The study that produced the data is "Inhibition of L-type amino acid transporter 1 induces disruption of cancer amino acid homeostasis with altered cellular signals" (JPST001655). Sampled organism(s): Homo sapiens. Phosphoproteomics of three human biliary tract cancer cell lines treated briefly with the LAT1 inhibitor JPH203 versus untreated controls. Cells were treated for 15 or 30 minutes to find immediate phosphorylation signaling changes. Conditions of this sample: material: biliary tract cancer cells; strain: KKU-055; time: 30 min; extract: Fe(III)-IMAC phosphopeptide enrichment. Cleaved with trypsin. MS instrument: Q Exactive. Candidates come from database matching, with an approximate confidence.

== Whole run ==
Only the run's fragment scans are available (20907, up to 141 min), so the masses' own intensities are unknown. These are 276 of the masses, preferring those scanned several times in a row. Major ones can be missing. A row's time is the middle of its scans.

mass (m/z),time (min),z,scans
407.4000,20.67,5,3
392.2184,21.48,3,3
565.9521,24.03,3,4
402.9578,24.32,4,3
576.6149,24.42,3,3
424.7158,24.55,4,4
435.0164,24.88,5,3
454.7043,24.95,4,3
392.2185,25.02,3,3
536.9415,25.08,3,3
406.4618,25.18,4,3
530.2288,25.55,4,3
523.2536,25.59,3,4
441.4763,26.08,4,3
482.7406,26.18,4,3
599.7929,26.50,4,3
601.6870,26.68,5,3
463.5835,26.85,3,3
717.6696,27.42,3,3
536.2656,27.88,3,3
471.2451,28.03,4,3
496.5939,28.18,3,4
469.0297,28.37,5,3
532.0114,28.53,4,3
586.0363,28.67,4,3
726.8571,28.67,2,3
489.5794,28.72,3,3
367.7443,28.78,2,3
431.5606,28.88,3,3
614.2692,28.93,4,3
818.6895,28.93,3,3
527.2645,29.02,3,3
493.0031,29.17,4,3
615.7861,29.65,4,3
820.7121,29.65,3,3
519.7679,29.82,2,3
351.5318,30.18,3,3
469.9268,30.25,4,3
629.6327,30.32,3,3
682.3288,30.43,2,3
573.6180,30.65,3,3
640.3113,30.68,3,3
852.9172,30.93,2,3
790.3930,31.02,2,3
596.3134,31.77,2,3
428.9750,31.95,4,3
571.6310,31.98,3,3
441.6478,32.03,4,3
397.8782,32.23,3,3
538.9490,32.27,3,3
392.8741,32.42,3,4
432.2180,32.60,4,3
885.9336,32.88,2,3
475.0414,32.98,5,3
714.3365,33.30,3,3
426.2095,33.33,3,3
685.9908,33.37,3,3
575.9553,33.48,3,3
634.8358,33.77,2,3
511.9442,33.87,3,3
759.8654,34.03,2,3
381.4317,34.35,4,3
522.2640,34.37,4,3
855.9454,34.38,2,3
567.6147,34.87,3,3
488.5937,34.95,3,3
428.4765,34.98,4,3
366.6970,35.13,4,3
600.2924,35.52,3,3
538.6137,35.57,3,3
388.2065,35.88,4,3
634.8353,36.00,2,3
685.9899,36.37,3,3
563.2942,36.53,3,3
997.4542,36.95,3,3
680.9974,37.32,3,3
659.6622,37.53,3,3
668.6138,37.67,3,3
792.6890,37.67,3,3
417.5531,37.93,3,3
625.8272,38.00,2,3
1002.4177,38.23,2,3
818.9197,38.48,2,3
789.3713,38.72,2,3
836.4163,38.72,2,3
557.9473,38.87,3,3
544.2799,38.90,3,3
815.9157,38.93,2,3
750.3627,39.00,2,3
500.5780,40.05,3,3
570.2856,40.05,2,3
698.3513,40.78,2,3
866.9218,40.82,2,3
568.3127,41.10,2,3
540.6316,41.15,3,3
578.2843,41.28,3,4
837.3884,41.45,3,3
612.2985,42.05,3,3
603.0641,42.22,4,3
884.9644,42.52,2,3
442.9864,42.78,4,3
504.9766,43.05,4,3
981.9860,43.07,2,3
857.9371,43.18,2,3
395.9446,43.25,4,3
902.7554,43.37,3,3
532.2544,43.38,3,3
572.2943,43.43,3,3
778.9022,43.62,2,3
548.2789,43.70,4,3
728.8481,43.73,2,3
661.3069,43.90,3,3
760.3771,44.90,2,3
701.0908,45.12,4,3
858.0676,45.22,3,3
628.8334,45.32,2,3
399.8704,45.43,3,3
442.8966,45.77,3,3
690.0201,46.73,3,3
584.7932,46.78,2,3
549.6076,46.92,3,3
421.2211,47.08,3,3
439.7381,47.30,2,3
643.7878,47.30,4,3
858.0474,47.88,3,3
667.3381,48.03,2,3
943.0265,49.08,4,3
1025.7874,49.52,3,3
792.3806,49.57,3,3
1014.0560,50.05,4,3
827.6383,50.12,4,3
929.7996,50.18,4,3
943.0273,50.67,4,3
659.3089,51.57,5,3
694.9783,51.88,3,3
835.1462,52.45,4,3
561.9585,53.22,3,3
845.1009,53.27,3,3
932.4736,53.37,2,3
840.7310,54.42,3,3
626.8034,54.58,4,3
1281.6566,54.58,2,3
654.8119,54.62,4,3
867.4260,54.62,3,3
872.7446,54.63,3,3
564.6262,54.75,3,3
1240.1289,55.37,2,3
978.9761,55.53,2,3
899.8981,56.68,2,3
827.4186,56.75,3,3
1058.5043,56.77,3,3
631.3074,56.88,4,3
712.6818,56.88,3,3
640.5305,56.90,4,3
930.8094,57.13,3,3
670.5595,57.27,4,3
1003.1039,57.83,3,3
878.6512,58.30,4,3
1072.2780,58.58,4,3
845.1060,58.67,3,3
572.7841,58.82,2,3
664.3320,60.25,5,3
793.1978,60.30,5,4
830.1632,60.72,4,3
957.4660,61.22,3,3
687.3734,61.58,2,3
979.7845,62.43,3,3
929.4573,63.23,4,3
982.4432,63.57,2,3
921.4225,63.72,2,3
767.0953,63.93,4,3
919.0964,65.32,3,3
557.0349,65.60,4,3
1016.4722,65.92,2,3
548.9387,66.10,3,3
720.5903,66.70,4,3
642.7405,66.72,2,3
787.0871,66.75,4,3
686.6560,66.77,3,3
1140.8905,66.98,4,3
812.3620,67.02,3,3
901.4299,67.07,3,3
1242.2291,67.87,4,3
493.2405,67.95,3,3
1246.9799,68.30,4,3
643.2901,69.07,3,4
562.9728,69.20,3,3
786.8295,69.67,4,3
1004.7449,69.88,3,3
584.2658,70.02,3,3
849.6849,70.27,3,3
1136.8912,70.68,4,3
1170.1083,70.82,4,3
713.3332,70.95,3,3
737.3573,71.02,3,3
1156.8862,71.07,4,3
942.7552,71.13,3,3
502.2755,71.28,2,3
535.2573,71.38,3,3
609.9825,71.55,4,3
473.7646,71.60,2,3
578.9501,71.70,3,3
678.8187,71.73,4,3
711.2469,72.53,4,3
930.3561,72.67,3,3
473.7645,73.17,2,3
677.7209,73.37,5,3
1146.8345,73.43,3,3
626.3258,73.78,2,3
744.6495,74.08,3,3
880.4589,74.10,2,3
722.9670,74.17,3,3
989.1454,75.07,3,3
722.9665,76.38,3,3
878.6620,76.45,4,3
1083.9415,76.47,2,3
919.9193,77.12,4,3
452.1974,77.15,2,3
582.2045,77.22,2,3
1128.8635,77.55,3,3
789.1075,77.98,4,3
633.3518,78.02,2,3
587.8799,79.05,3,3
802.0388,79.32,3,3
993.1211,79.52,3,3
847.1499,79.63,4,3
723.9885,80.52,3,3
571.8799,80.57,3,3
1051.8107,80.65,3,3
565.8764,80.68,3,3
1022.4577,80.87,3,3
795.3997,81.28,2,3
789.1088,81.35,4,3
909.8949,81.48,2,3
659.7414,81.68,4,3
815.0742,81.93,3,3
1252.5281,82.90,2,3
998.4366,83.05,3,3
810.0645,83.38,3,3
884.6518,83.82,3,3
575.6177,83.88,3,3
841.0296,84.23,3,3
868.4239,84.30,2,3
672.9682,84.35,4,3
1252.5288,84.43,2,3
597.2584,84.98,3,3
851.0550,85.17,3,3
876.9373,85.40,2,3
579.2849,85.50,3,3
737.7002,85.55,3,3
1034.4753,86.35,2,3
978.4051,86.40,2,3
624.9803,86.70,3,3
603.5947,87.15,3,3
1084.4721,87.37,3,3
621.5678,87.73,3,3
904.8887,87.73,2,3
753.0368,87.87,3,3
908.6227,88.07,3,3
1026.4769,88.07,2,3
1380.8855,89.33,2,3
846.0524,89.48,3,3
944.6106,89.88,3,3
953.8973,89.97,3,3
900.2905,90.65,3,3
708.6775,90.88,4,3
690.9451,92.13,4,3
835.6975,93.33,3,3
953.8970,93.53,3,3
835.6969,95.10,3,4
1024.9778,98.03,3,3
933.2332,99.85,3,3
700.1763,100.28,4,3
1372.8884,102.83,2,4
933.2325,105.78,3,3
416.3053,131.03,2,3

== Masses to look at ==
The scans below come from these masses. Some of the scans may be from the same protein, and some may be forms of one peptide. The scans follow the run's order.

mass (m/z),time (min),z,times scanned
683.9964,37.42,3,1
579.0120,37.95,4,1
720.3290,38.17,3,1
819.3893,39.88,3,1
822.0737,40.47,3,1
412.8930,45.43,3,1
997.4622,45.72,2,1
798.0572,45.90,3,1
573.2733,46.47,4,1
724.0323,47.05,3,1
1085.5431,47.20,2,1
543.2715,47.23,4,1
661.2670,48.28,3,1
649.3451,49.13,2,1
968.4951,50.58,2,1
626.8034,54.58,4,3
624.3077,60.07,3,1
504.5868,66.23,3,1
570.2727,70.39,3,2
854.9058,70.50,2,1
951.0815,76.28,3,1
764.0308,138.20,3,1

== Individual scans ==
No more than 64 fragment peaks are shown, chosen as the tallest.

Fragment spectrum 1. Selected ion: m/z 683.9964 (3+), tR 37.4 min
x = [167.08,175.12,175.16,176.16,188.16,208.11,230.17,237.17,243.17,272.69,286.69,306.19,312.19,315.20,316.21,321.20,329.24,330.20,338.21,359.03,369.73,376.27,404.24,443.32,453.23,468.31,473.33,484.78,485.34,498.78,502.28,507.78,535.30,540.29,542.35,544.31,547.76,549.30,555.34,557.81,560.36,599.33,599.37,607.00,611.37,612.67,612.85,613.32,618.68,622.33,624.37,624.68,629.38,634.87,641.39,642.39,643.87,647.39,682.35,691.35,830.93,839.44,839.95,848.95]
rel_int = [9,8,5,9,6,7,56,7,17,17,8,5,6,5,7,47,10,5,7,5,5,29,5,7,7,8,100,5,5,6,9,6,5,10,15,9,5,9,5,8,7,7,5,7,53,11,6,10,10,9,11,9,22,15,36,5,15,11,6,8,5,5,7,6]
Proposed sequence: [+229.1629]-VRSS[+79.9663]PSGNTQSS[+79.9663]PK[+229.1629]
Certainty: 0.70
Other possibilities: [+229.1629]-VRSS[+79.9663]PSGNTQS[+79.9663]SPK[+229.1629] (0.25)
Protein: B-cell CLL/lymphoma 9 protein (BCL9, O00512)
Fragment matches (best match):
473.33,y2
230.17,intact tag
321.20,b4-H3PO4^2
641.39,b4-H3PO4
376.27,y1
629.38,y4-H3PO4
243.17,b2^2
542.35,y3-H3PO4
329.24,b1
613.32,b10-H3PO4^2
549.30,b9-H3PO4^2
468.31,b2-NH3
286.69,b3^2
453.23,b6-H2O^2
237.17,y2^2
498.78,b8-H3PO4^2
547.76,b8^2
485.34,b2
369.73,b5-H3PO4^2
555.34,b3-NH3

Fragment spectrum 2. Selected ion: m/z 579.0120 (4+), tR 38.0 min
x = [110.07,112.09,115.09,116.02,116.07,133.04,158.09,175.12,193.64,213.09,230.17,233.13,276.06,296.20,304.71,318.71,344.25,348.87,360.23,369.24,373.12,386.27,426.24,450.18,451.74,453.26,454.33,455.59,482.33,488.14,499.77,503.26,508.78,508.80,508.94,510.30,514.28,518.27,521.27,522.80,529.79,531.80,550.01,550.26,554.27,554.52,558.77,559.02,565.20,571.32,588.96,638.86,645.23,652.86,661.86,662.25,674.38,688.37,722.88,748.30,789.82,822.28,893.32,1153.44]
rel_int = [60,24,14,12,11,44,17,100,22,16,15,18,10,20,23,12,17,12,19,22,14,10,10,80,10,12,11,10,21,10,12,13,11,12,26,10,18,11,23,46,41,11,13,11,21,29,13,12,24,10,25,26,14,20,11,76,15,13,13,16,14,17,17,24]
Proposed sequence: no confident match

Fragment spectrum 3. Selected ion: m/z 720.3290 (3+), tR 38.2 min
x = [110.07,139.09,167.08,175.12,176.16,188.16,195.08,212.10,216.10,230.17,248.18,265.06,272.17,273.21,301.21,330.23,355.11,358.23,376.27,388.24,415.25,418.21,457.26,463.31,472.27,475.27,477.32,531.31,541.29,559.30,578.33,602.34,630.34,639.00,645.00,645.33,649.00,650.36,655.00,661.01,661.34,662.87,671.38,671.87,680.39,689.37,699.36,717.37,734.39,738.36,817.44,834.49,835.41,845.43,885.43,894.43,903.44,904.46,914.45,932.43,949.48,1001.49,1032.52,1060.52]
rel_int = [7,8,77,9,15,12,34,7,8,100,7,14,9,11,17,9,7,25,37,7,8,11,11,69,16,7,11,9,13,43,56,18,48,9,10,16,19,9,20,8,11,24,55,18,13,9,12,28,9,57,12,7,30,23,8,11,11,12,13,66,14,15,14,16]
Proposed sequence: [+229.1629]-QGGSASQSQPS[+79.9663]PC[+57.0215]DSK[+229.1629]
Certainty: 0.90
Protein: B-cell CLL/lymphoma 9 protein (BCL9, O00512)
Fragment matches:
230.17,intact tag
463.31,y2
738.36,y4
578.33,y3
630.34,b5
559.30,b4
376.27,y1
835.41,y5
717.37,b6
358.23,b1
845.43,b7
602.34,a5
1060.52,b9
472.27,b3
1001.49,y7-H3PO4
265.06,internal PS[+79.9663]
1032.52,a9
541.29,b4-H2O
914.45,b8-H2O
817.44,a7
699.36,b6-H2O
418.21,y5^2
689.37,a6
531.31,a4
330.23,a1
415.25,b2
216.10,internal SQ

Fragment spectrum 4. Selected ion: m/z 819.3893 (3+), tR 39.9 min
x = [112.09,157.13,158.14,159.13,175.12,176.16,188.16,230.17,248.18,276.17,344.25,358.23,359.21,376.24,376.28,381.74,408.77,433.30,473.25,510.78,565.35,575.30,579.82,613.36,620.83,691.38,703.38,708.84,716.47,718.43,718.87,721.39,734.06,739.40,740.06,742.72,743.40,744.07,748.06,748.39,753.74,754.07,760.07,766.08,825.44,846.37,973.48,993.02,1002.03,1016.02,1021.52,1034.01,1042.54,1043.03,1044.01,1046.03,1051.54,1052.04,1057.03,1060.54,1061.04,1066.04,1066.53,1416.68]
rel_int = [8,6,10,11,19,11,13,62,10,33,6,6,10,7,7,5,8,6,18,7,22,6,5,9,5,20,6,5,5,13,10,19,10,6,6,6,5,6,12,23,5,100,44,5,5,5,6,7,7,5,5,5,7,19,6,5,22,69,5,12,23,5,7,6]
Proposed sequence: [+229.1629]-EK[+229.1629]QS[+79.9663]S[+79.9663]EEEEK[+229.1629]ETR
Certainty: 0.90
Protein: Zinc transporter SLC39A7 (SLC39A7, Q92504)
Fragment matches:
230.17,intact tag
276.17,y2
175.12,y1
359.21,b1
112.09,immonium R-NH3
510.78,y6^2
575.30,y7^2
381.74,y4^2
716.47,b2

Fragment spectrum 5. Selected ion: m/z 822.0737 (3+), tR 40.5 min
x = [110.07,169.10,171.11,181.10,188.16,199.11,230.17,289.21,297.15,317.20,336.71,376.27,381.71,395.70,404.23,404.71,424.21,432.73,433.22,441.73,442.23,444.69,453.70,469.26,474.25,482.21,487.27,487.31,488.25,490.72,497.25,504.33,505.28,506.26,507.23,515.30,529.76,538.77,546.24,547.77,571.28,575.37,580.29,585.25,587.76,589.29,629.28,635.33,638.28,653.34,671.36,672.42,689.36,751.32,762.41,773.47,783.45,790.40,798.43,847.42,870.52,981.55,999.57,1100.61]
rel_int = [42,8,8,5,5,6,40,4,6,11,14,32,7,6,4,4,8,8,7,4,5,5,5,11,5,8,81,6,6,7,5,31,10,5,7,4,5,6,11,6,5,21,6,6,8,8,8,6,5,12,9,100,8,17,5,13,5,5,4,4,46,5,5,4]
Proposed sequence: [+229.1629]-SST[+79.9663]PSHGQTTATEPTPAQK[+229.1629]
Certainty: 0.90
Other possibilities: [+229.1629]-SSTPS[+79.9663]HGQTTATEPTPAQK[+229.1629] (0.05)
Protein: B-cell CLL/lymphoma 9 protein (BCL9, O00512)
Fragment matches (best match):
672.42,y4
487.27,b3-H3PO4
870.52,y6
110.07,immonium H
230.17,intact tag
376.27,y1
504.33,y2
575.37,y3
751.32,b5-H2O
336.71,y4^2
773.47,y5
317.20,b1
546.24,b8^2
671.36,b5-H3PO4
587.76,b9-H2O^2
482.21,b7^2
171.11,internal PT-CO
169.10,internal PA
433.22,b7-H3PO4^2
507.23,internal PSHGQ
547.77,b9-H3PO4^2
297.15,internal PAQ
487.31,y2-NH3
585.25,b3
199.11,internal PT
181.10,internal PT-H2O
444.69,b6-H2O^2
638.28,b10-H2O^2
453.70,b6^2
497.25,b8-H3PO4^2
981.55,y7-H2O
999.57,y7
1100.61,y8
289.21,a1
404.23,b2
404.71,b6-H3PO4^2

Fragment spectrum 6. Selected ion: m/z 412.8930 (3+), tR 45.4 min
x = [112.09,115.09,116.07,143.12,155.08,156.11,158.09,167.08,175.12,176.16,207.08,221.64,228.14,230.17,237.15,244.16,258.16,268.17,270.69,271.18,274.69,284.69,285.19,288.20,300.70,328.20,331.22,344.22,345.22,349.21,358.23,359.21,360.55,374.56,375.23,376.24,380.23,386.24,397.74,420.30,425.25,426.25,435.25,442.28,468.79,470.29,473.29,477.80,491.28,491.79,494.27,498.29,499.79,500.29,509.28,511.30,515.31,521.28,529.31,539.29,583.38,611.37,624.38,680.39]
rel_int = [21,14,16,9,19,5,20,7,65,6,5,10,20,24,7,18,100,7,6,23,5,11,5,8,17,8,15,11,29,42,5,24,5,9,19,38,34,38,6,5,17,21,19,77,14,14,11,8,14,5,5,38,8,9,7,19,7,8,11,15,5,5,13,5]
Proposed sequence: [+229.1629]-ERIS[+79.9663]PGIR
Certainty: 0.99
Protein: Histone deacetylase 9 (HDAC9, Q9UKV0)
Fragment matches:
258.16,b2^2
442.28,y4
175.12,y1
349.21,b4-H3PO4^2
498.29,b2-NH3
380.23,precursor-H3PO4^3
345.22,y3
359.21,b1
230.17,intact tag
112.09,immonium R-NH3
426.25,b6-H3PO4^2
158.09,y1-NH3
511.30,y5-H3PO4
155.08,internal PG
425.25,y4-NH3
331.22,a1
624.38,y6-H3PO4
221.64,y4^2
288.20,y2
328.20,y3-NH3
268.17,internal PGI
515.31,b2
397.74,b5-H3PO4^2
611.37,b3-NH3

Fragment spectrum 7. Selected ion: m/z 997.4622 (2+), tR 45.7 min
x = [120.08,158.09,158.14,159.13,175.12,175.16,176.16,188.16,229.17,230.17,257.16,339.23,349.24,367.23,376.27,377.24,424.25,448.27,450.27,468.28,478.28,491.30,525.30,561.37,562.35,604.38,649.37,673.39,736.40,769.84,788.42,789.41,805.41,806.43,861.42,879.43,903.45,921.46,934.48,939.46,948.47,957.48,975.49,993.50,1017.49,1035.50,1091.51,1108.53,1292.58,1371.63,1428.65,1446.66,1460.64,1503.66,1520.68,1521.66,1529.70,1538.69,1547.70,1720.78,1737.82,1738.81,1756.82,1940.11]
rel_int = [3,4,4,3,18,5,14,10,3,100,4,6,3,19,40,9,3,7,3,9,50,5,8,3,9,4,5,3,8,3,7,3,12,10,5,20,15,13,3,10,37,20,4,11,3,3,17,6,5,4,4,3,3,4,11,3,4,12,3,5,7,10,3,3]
Proposed sequence: [+229.1629]-FARS[+79.9663]DDEQSSADK[+229.1629]
Certainty: 0.75
Other possibilities: [+229.1629]-FARSDDEQS[+79.9663]SADK[+229.1629] (0.25)
Protein: Aryl hydrocarbon receptor nuclear translocator (ARNT, P27540)
Fragment matches (best match):
230.17,intact tag
376.27,y1
948.47,precursor-H3PO4^2
1091.51,y8-NH3
903.45,b6-H3PO4
1520.68,b12-H3PO4
993.50,y7
377.24,b1
736.40,y5
788.42,b5-H3PO4
448.27,b2
1108.53,y8
491.30,y2
1292.58,y10-H3PO4
649.37,y4
975.49,y7-H2O
604.38,b3
673.39,b4-H3PO4
349.24,a1
120.08,immonium F

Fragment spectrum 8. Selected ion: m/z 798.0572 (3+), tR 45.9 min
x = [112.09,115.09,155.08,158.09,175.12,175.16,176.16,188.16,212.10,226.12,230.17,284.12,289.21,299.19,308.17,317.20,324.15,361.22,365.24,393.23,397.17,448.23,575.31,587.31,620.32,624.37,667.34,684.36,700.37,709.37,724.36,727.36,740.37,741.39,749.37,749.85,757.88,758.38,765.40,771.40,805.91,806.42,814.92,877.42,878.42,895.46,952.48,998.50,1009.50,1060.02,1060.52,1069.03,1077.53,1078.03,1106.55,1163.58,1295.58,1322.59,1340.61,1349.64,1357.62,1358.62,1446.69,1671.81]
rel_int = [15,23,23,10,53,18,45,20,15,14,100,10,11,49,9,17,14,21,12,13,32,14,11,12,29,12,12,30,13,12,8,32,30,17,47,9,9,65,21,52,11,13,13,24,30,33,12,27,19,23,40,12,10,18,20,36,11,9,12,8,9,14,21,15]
Proposed sequence: [+229.1629]-S[+79.9663]PARPQPGEGPGGPGGPPEVSR
Certainty: 0.99
Protein: Pleckstrin homology domain-containing family A member 4 (PLEKHA4, Q9H4M7)
Fragment matches:
230.17,intact tag
175.12,y1
1163.58,y13
895.46,y9
397.17,b1
684.36,y6
998.50,y21^2
155.08,internal PG
1446.69,y16
765.40,precursor-H3PO4^3
361.22,y3
1106.55,y12
1009.50,y11
741.39,y7
212.10,internal GPG
1671.81,y18
112.09,immonium R-NH3
324.15,internal PPE
448.23,y9^2
226.12,internal PQ
700.37,b13-H3PO4^2
806.42,b16-H3PO4^2 M+1
587.31,y5
667.34,y6-NH3
952.48,y10
805.91,b16-H3PO4^2
158.09,y1-NH3
284.12,internal PGE
724.36,y7-NH3
1349.64,y15

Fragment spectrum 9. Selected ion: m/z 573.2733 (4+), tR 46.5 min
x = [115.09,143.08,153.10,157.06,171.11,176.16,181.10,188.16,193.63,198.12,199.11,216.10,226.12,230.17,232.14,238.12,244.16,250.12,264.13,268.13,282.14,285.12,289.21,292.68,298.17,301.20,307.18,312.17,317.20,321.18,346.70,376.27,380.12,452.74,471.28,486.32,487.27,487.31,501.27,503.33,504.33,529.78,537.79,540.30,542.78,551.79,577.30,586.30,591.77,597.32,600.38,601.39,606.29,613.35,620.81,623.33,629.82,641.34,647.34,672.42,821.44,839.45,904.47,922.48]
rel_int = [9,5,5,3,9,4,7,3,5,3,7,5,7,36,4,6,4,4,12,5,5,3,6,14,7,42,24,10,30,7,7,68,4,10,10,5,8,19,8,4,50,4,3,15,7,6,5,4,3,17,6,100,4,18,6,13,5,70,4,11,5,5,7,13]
Proposed sequence: [+229.1629]-SPGS[+79.9663]TPTT[+79.9663]PTSSQAPQK[+229.1629]
Certainty: 0.40
Other possibilities: [+229.1629]-SPGST[+79.9663]PTT[+79.9663]PTSSQAPQK[+229.1629] (0.25); [+229.1629]-SPGS[+79.9663]TPTTPTS[+79.9663]SQAPQK[+229.1629] (0.05); [+229.1629]-SPGS[+79.9663]TPTTPT[+79.9663]SSQAPQK[+229.1629] (0.05); other (0.25)
Protein: Nuclear pore complex protein Nup214 (NUP214, P35658), if the peptide is right
Fragment matches (best match):
601.39,y3
641.34,b5-H3PO4
376.27,y1
504.33,y2
301.20,y3^2
230.17,intact tag
317.20,b1
487.31,y2-NH3
540.30,b4-H3PO4
292.68,y3-NH3^2
672.42,y4
471.28,b3
171.11,internal TP-CO
181.10,internal TP-H2O
199.11,internal TP
226.12,internal PQ
289.21,a1
216.10,internal SQ
839.45,b7-H3PO4
486.32,y2-H2O
380.12,internal PTT[+79.9663]
244.16,y2-NH3^2
198.12,internal PQ-CO

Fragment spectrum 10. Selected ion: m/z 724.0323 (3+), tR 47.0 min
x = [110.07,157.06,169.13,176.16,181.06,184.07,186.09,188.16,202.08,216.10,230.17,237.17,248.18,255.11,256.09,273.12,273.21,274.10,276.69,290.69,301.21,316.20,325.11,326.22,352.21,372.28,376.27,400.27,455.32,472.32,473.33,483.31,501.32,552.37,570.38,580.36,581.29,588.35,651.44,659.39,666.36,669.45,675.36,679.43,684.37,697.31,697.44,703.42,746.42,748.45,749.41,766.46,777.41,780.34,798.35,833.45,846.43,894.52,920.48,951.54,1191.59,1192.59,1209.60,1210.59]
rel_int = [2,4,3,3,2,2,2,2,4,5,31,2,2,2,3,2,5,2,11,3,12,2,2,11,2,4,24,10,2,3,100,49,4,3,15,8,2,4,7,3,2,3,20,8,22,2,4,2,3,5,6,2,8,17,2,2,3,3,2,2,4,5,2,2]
Proposed sequence: [+229.1629]-AVT[+79.9663]PVSQGSNSSSADPK[+229.1629]
Certainty: 0.99
Protein: B-cell CLL/lymphoma 9 protein (BCL9, O00512)
Fragment matches:
473.33,y2
483.31,b3-H3PO4
230.17,intact tag
376.27,y1
301.21,b1
400.27,b2
679.43,b5-H3PO4
580.36,b4-H3PO4
777.41,b5
749.41,a5
273.21,a1
216.10,internal SQ
372.28,a2
588.35,y3
202.08,internal SN
746.42,y5
846.43,b6-H2O
256.09,internal SAD-H2O
894.52,b7-H3PO4
659.39,y4
581.29,b3
766.46,b6-H3PO4
455.32,y2-H2O
273.12,internal SQG
833.45,y6
951.54,b8-H3PO4
237.17,y2^2
255.11,internal SQG-H2O
186.09,internal QG
184.07,internal SN-H2O
920.48,y7
274.10,internal SAD

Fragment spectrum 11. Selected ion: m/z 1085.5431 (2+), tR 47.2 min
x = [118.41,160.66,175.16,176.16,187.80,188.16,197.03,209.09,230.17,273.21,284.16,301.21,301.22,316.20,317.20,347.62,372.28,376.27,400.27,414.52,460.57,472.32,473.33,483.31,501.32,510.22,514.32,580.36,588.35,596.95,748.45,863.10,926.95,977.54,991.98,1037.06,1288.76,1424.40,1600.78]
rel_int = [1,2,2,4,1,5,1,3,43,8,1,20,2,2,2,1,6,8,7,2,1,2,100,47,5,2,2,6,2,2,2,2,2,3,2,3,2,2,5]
Proposed sequence: [+229.1629]-AVT[+79.9663]PVSQGSNSSSADPK[+229.1629]
Certainty: 0.35
Other possibilities: [+229.1629]-AVTPVS[+79.9663]QGSNSSSADPK[+229.1629] (0.15); [+229.1629]-AVTPVSQGSNSS[+79.9663]SADPK[+229.1629] (0.10); [+229.1629]-AVTPVSQGS[+79.9663]NSSSADPK[+229.1629] (0.10); other (0.30)
Protein: B-cell CLL/lymphoma 9 protein (BCL9, O00512), if the peptide is right
Fragment matches (best match):
473.33,y2
483.31,b3-H3PO4
230.17,intact tag
301.21,b1
376.27,y1
273.21,a1
400.27,b2
580.36,b4-H3PO4
372.28,a2
588.35,y3
284.16,internal PVS

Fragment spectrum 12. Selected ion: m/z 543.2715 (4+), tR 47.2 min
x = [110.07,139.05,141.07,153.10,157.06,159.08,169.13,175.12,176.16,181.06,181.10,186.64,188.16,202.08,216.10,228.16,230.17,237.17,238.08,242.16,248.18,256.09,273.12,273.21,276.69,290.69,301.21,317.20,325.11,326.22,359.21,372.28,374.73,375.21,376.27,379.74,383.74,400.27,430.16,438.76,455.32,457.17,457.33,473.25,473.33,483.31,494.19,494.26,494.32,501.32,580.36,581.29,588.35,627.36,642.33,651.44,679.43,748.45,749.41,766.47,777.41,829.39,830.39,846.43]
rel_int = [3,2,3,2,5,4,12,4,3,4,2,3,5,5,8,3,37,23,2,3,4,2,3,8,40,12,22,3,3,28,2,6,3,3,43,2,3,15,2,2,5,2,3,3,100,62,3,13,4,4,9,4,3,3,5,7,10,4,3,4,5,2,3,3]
Same neutral mass as scan 10, at another charge and at about the same time. Shared peaks include scan 10's b1, b2, b3, b5, y1, y2, y2^2 and y3.
Proposed sequence: [+229.1629]-AVT[+79.9663]PVSQGSNSSSADPK[+229.1629]
Certainty: 0.90
Protein: B-cell CLL/lymphoma 9 protein (BCL9, O00512)
Fragment matches:
473.33,y2
483.31,b3-H3PO4
376.27,y1
230.17,intact tag
237.17,y2^2
301.21,b1
400.27,b2
679.43,b5-H3PO4
580.36,b4-H3PO4
216.10,internal SQ
273.21,a1
372.28,a2
202.08,internal SN
777.41,b5
455.32,y2-H2O
159.08,internal SA
581.29,b3
766.47,b6-H3PO4
273.12,internal SQG
588.35,y3
846.43,b6-H2O
141.07,internal SA-H2O
749.41,a5

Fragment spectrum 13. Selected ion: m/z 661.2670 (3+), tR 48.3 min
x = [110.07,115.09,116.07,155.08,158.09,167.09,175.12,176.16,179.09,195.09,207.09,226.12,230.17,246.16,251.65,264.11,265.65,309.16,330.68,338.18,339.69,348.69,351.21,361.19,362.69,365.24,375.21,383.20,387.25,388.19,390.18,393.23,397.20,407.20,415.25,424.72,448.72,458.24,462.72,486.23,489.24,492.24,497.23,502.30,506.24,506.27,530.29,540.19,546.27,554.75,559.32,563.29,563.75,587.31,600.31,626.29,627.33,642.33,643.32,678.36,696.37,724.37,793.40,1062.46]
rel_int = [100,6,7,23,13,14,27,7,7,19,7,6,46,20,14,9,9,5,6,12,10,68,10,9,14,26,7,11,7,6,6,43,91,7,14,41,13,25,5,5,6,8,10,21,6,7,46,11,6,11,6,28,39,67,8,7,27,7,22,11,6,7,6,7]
Proposed sequence: [+229.1629]-YHGHS[+79.9663]MSDPGVS[+79.9663]YR
Certainty: 0.98
Protein: Pyruvate dehydrogenase E1 component subunit alpha, somatic form, mitochondrial (PDHA1, P08559) (or a close relative)
Fragment matches:
110.07,immonium H
397.20,b5-H3PO4^2
587.31,b3
230.17,intact tag
530.29,b2
393.23,b1
563.75,b8-H3PO4^2
563.29,y5-H3PO4
175.12,y1
365.24,a1
155.08,internal PG
502.30,a2
195.09,internal HG
167.09,internal HG-CO
362.69,b4^2
158.09,y1-NH3
338.18,y2
497.23,y9-H3PO4^2
265.65,b2^2
407.20,y3-H3PO4
724.37,b4
506.27,y4-H3PO4
506.24,b7-H3PO4^2
330.68,y6-H3PO4^2
559.32,a3
696.37,a4
793.40,b5-H3PO4
462.72,b6-H3PO4^2

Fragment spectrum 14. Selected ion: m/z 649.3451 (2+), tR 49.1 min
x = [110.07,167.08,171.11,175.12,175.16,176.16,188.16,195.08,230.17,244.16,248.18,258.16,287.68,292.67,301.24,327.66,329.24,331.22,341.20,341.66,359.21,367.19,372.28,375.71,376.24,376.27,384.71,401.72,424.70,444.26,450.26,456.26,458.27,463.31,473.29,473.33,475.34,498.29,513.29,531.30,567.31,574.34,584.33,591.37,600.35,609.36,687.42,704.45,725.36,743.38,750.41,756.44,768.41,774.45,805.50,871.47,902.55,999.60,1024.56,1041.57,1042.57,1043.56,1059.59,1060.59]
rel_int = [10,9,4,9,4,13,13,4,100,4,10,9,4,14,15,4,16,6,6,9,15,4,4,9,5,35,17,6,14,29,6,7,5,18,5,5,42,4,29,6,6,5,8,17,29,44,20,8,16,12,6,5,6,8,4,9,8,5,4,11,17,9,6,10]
Proposed sequence: [+229.1629]-VDS[+79.9663]PDVK[+229.1629]
Certainty: 0.85
Other possibilities: other (0.15)
Protein: Hepatoma-derived growth factor-related protein 2 (HDGFL2, Q7Z4V5)
Fragment matches:
230.17,intact tag
475.34,y2
376.27,y1
444.26,b2
600.35,precursor-H3PO4^2
513.29,b3-H3PO4
687.42,y4
329.24,b1
725.36,b5-H3PO4
301.24,a1
871.47,y6-H3PO4
756.44,y5-H3PO4

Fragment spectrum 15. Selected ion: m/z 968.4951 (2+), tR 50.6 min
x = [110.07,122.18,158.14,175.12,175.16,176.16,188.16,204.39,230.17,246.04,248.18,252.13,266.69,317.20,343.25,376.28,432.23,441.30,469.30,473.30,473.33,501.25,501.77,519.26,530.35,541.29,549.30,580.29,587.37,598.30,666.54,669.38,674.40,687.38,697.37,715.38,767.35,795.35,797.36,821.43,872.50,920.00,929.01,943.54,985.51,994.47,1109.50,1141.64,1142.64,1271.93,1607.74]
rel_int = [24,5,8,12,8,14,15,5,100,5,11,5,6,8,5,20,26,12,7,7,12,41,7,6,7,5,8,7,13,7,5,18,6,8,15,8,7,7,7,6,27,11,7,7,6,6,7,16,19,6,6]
Proposed sequence: [+229.1629]-SDS[+79.9663]PVPTAPTSGGPK[+229.1629]
Certainty: 0.99
Protein: N(6)-adenosine-methyltransferase catalytic subunit METTL3 (METTL3, Q86U44)
Fragment matches:
230.17,intact tag
501.25,b3-H3PO4
872.50,y7
432.23,b2
376.28,y1
1142.64,y10 M+1
1141.64,y10
697.37,b5-H3PO4
587.37,y4
473.33,y2
317.20,b1
795.35,b5
943.54,y8
767.35,a5
530.35,y3
598.30,b4-H3PO4
674.40,y5

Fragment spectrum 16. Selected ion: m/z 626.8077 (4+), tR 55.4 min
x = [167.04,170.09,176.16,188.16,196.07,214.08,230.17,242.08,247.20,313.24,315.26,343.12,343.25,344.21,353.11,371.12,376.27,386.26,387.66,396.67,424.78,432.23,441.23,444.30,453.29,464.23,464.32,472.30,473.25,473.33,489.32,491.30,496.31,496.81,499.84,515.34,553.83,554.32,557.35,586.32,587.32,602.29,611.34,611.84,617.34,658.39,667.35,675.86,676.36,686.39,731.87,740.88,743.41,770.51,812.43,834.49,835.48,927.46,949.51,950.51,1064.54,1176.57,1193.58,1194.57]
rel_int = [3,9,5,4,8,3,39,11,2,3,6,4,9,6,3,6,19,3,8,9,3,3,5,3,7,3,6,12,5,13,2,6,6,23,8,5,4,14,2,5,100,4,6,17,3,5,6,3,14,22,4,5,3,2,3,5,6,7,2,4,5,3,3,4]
Proposed sequence: [+229.1629]-LEDSVAY[+79.9663]EDHGIT[+79.9663]VLPK[+229.1629]
Certainty: 0.25
Other possibilities: [+229.1629]-LEDS[+79.9663]VAYEDHGIT[+79.9663]VLPK[+229.1629] (0.10); [+229.1629]-LEDS[+79.9663]VAY[+79.9663]EDHGITVLPK[+229.1629] (0.10); other (0.55)
Protein: Putative aquaporin-7B (AQP7B, A0A075B734) (or a close relative), if the peptide is right
Fragment matches (best match):
587.32,b3
230.17,intact tag
376.27,y1
473.33,y2
472.30,b2
343.25,b1
315.26,a1
444.30,a2

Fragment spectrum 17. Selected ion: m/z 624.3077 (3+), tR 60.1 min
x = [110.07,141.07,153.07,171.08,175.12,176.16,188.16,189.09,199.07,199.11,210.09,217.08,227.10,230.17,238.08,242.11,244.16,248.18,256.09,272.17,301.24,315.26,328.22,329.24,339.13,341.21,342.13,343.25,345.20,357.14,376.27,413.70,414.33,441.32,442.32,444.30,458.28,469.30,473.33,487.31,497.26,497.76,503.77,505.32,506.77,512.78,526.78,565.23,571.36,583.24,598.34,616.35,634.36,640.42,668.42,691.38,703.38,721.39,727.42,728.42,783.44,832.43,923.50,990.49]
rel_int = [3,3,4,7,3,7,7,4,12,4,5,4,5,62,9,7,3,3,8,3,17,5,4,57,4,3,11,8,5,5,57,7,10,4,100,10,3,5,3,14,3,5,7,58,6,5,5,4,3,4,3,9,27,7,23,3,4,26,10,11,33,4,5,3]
Proposed sequence: [+229.1629]-VIPEDAS[+79.9663]ESEEK[+229.1629]
Certainty: 0.99
Protein: Activity-dependent neuroprotector homeobox protein (ADNP, Q9H2P0)
Fragment matches:
442.32,b2
230.17,intact tag
505.32,y2
376.27,y1
329.24,b1
783.44,b5
634.36,y3
721.39,y4
668.42,b4
301.24,a1
487.31,y2-H2O
199.07,internal ES-H2O
342.13,internal PED
414.33,a2
616.35,y3-H2O
640.42,a4
923.50,b7-H3PO4
227.10,internal PE
703.38,y4-H2O
199.11,internal PE-CO
189.09,internal ES-CO
217.08,internal ES
832.43,y5-H2O
990.49,y7-H3PO4
244.16,y2-H2O^2

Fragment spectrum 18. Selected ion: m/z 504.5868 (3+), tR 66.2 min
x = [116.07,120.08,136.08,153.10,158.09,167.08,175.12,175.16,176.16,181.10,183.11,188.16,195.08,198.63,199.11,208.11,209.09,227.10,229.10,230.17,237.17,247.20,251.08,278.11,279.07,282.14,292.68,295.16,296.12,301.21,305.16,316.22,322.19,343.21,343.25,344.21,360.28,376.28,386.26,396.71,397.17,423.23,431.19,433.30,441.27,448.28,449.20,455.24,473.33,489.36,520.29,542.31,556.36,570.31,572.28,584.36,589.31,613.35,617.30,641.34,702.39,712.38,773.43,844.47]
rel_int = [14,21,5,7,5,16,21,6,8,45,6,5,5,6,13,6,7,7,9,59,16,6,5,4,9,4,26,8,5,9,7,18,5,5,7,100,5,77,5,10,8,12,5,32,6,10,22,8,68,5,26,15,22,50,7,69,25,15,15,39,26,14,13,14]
Proposed sequence: [+229.1629]-NPEAALS[+79.9663]PTFR
Certainty: 0.99
Protein: N(6)-adenosine-methyltransferase catalytic subunit METTL3 (METTL3, Q86U44)
Fragment matches:
344.21,b1
230.17,intact tag
570.31,b3
641.34,b4
520.29,y4
702.39,y6-H3PO4
589.31,y5-H3PO4
120.08,immonium F
175.12,y1
316.22,a1
542.31,a3
613.35,a4
844.47,y8-H3PO4
712.38,b5
773.43,y7-H3PO4
423.23,y3
295.16,y5-H3PO4^2
305.16,y2-NH3
441.27,b2
322.19,y2
158.09,y1-NH3

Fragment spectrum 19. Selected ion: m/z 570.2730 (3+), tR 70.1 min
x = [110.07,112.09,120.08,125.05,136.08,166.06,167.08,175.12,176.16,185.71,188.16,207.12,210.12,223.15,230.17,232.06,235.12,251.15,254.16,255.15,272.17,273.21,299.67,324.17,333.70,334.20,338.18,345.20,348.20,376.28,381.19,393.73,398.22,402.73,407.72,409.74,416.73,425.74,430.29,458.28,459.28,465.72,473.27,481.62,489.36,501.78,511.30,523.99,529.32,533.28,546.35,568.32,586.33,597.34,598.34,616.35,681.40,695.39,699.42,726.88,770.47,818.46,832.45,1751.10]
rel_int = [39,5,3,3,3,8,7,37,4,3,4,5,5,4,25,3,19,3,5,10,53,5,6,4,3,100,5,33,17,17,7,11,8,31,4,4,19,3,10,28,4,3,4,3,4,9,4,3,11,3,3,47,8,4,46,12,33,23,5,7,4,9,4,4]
Proposed sequence: [+229.1629]-DLAS[+79.9663]PHLGLGS[+79.9663]PR
Certainty: 0.99
Protein: Pleckstrin homology domain-containing family A member 4 (PLEKHA4, Q9H4M7)
Fragment matches:
272.17,y2
568.32,y6-H3PO4
598.34,b4-H3PO4
110.07,immonium H
175.12,y1
345.20,b1
681.40,y7-H3PO4
458.28,b2
230.17,intact tag
695.39,b5-H3PO4
235.12,internal PH
416.73,b6-H3PO4^2
348.20,internal PHL
529.32,b3
430.29,a2
255.15,y2-NH3
818.46,y8-H3PO4
501.78,b8-H3PO4^2
398.22,y4-H3PO4
381.19,y7-H2O^2
207.12,internal PH-CO
112.09,immonium R-NH3
254.16,y2-H2O
409.74,y8-H3PO4^2
223.15,internal HL-CO
832.45,b6-H3PO4
473.27,b7-H3PO4^2
465.72,b6^2
251.15,internal HL

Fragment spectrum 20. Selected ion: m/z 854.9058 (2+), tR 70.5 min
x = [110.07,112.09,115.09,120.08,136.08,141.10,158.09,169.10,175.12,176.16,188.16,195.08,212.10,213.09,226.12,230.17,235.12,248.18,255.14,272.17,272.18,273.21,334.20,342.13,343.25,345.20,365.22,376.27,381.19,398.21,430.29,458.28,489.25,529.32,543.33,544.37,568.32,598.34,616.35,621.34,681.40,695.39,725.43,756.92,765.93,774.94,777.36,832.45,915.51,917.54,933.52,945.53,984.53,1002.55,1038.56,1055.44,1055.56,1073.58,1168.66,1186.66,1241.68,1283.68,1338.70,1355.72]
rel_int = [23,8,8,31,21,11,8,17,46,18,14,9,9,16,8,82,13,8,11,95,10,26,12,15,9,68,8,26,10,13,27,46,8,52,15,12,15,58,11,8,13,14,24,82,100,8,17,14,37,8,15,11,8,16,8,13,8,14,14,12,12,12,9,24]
The same neutral mass as scan 19, in a different charge state and at about the same time. Shared peaks include scan 19's b1, b2, b3, y1 and y2.
Proposed sequence: [+229.1629]-DLAS[+79.9663]PHLGLGS[+79.9663]PR
Certainty: 0.99
Protein: Pleckstrin homology domain-containing family A member 4 (PLEKHA4, Q9H4M7)
Fragment matches:
272.17,y2
230.17,intact tag
345.20,b1
598.34,b4-H3PO4
529.32,b3
458.28,b2
175.12,y1
915.51,y9-H3PO4
430.29,a2
110.07,immonium H
1002.55,b8-H3PO4
568.32,y6-H3PO4
832.45,b6-H3PO4
695.39,b5-H3PO4
681.40,y7-H3PO4
398.21,y4-H3PO4
235.12,internal PH
255.14,y2-NH3
945.53,b7-H3PO4
381.19,y7-H2O^2
112.09,immonium R-NH3
158.09,y1-NH3

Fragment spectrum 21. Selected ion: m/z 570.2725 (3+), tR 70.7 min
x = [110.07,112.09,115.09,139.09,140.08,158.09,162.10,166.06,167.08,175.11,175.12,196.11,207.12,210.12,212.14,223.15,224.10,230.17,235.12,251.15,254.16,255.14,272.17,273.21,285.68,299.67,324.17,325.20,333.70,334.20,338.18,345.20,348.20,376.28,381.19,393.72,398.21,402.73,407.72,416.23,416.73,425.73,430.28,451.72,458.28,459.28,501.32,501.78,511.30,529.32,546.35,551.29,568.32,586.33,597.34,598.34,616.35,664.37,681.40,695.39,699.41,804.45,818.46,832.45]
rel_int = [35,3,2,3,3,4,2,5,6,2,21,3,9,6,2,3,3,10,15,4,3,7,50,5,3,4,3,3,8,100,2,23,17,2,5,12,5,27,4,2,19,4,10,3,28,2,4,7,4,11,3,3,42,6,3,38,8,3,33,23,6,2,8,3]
The same neutral mass as scan 20, in a different charge state and at about the same time. Shared peaks include that scan's b1, b2, b3, y1 and y2.
Proposed sequence: [+229.1629]-DLAS[+79.9663]PHLGLGS[+79.9663]PR
Certainty: 0.99
Protein: Pleckstrin homology domain-containing family A member 4 (PLEKHA4, Q9H4M7)
Fragment matches:
272.17,y2
568.32,y6-H3PO4
598.34,b4-H3PO4
110.07,immonium H
681.40,y7-H3PO4
458.28,b2
695.39,b5-H3PO4
345.20,b1
175.12,y1
416.73,b6-H3PO4^2
235.12,internal PH
529.32,b3
430.28,a2
230.17,intact tag
207.12,internal PH-CO
818.46,y8-H3PO4
255.14,y2-NH3
501.78,b8-H3PO4^2
398.21,y4-H3PO4
381.19,y7-H2O^2
158.09,y1-NH3
251.15,internal HL
501.32,a3
223.15,internal HL-CO
832.45,b6-H3PO4
254.16,y2-H2O
112.09,immonium R-NH3

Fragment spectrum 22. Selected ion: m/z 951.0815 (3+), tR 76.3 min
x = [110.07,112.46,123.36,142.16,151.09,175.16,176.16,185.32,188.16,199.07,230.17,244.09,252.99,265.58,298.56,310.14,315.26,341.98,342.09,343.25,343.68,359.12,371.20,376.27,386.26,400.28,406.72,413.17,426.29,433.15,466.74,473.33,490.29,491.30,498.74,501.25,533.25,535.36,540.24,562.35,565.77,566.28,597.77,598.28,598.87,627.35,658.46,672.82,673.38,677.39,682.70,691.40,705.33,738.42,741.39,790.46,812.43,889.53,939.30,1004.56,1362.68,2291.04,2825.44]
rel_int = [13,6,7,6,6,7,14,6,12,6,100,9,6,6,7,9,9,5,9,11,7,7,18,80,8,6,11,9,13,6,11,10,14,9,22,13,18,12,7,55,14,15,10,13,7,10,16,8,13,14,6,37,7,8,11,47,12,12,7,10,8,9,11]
Proposed sequence: [+229.1629]-LM[+15.9949]HNAS[+79.9663]DS[+79.9663]EVDQDDVVEWK[+229.1629]
Certainty: 0.99
Protein: Activity-dependent neuroprotector homeobox protein (ADNP, Q9H2P0)
Fragment matches:
230.17,intact tag
376.27,y1
562.35,y2
790.46,y4
691.40,y3
498.74,b7-H3PO4^2
371.20,b4^2
677.39,b4-CH4SO
490.29,b2
673.38,y3-H2O
110.07,immonium H
426.29,b2-CH4SO
812.43,b5
889.53,y5
741.39,b4
343.25,b1
406.72,b5^2
627.35,b3
1004.56,y6
244.09,internal DQ
315.26,a1
1362.68,y9
359.12,internal DQD

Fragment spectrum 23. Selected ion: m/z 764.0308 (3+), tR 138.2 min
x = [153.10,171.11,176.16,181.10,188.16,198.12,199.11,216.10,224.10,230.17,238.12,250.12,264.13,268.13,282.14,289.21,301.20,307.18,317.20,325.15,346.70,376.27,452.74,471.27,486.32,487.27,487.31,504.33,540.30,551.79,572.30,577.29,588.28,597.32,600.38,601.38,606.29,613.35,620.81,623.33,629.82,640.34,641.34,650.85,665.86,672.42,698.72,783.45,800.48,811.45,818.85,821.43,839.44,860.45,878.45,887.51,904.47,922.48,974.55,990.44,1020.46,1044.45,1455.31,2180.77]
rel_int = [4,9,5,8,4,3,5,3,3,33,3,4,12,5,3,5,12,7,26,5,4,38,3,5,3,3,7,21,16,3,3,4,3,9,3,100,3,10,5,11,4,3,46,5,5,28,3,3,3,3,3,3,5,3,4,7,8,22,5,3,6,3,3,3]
Proposed sequence: [+229.1629]-SPGS[+79.9663]TPTT[+79.9663]PTSSQAPQK[+229.1629]
Certainty: 0.45
Other possibilities: [+229.1629]-SPGST[+79.9663]PTT[+79.9663]PTSSQAPQK[+229.1629] (0.45)
Protein: Nuclear pore complex protein Nup214 (NUP214, P35658)
Fragment matches (best match):
601.38,y3
641.34,b5-H3PO4
376.27,y1
230.17,intact tag
672.42,y4
317.20,b1
504.33,y2
540.30,b4-H3PO4
301.20,y3^2
171.11,internal TP-CO
181.10,internal TP-H2O
487.31,y2-NH3
887.51,y6
1020.46,b8-H3PO4
839.44,b7-H3PO4
289.21,a1
471.27,b3
199.11,internal TP
974.55,y7
800.48,y5
783.45,y5-NH3
216.10,internal SQ
486.32,y2-H2O

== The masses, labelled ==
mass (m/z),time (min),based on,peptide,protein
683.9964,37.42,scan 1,[+229.1629]-VRSS[+79.9663]PSGNTQSS[+79.9663]PK[+229.1629] (site uncertain),BCL9
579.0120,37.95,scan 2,unlabelled,-
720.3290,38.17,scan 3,[+229.1629]-QGGSASQSQPS[+79.9663]PC[+57.0215]DSK[+229.1629],BCL9
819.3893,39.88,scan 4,[+229.1629]-EK[+229.1629]QS[+79.9663]S[+79.9663]EEEEK[+229.1629]ETR,SLC39A7
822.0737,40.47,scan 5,[+229.1629]-SST[+79.9663]PSHGQTTATEPTPAQK[+229.1629] (site uncertain),BCL9
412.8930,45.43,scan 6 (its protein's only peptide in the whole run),[+229.1629]-ERIS[+79.9663]PGIR,HDAC9 (rests on one peptide)
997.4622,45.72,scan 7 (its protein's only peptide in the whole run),[+229.1629]-FARS[+79.9663]DDEQSSADK[+229.1629] (site uncertain),ARNT (rests on one peptide)
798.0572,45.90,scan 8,[+229.1629]-S[+79.9663]PARPQPGEGPGGPGGPPEVSR,PLEKHA4
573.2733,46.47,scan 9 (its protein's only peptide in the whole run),[+229.1629]-SPGS[+79.9663]TPTT[+79.9663]PTSSQAPQK[+229.1629] (only a guess),"NUP214, if the peptide is right (rests on one peptide)"
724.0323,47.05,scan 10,[+229.1629]-AVT[+79.9663]PVSQGSNSSSADPK[+229.1629],BCL9
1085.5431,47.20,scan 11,[+229.1629]-AVT[+79.9663]PVSQGSNSSSADPK[+229.1629] (only a guess),"BCL9, if the peptide is right"
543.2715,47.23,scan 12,[+229.1629]-AVT[+79.9663]PVSQGSNSSSADPK[+229.1629],BCL9
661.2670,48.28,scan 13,[+229.1629]-YHGHS[+79.9663]MSDPGVS[+79.9663]YR,PDHA1 (or a close relative)
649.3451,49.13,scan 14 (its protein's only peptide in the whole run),[+229.1629]-VDS[+79.9663]PDVK[+229.1629],HDGFL2 (rests on one peptide)
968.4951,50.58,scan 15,[+229.1629]-SDS[+79.9663]PVPTAPTSGGPK[+229.1629],METTL3
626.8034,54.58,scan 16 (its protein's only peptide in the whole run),[+229.1629]-LEDSVAY[+79.9663]EDHGIT[+79.9663]VLPK[+229.1629] (only a guess),"AQP7B (or a close relative), if the peptide is right (rests on one peptide)"
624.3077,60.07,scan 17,[+229.1629]-VIPEDAS[+79.9663]ESEEK[+229.1629],ADNP
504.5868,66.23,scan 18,[+229.1629]-NPEAALS[+79.9663]PTFR,METTL3
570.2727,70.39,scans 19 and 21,[+229.1629]-DLAS[+79.9663]PHLGLGS[+79.9663]PR,PLEKHA4
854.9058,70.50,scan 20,[+229.1629]-DLAS[+79.9663]PHLGLGS[+79.9663]PR,PLEKHA4
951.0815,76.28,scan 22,[+229.1629]-LM[+15.9949]HNAS[+79.9663]DS[+79.9663]EVDQDDVVEWK[+229.1629],ADNP
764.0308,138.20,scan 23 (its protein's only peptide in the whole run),[+229.1629]-SPGS[+79.9663]TPTT[+79.9663]PTSSQAPQK[+229.1629] (site uncertain),NUP214 (rests on one peptide)

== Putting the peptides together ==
- Scans 1, 3, 5, 10 and 12: 4 peptides of B-cell CLL/lymphoma 9 protein (BCL9, O00512). These scans cover residues 8-21, 52-67, 153-171 and 313-329 of its 1426 residues. Scan 11 may belong here too.
- Scans 8, 19, 20 and 21: 2 peptides of Pleckstrin homology domain-containing family A member 4 (PLEKHA4, Q9H4M7). These scans cover residues 164-185 and 549-561 of its 779 residues.
- Scans 15 and 18: 2 peptides of N(6)-adenosine-methyltransferase catalytic subunit METTL3 (METTL3, Q86U44). These scans cover residues 37-62 of its 580 residues.
- Scans 17 and 22: 2 peptides of Activity-dependent neuroprotector homeobox protein (ADNP, Q9H2P0). These scans cover residues 915-926 and 948-966 of its 1102 residues.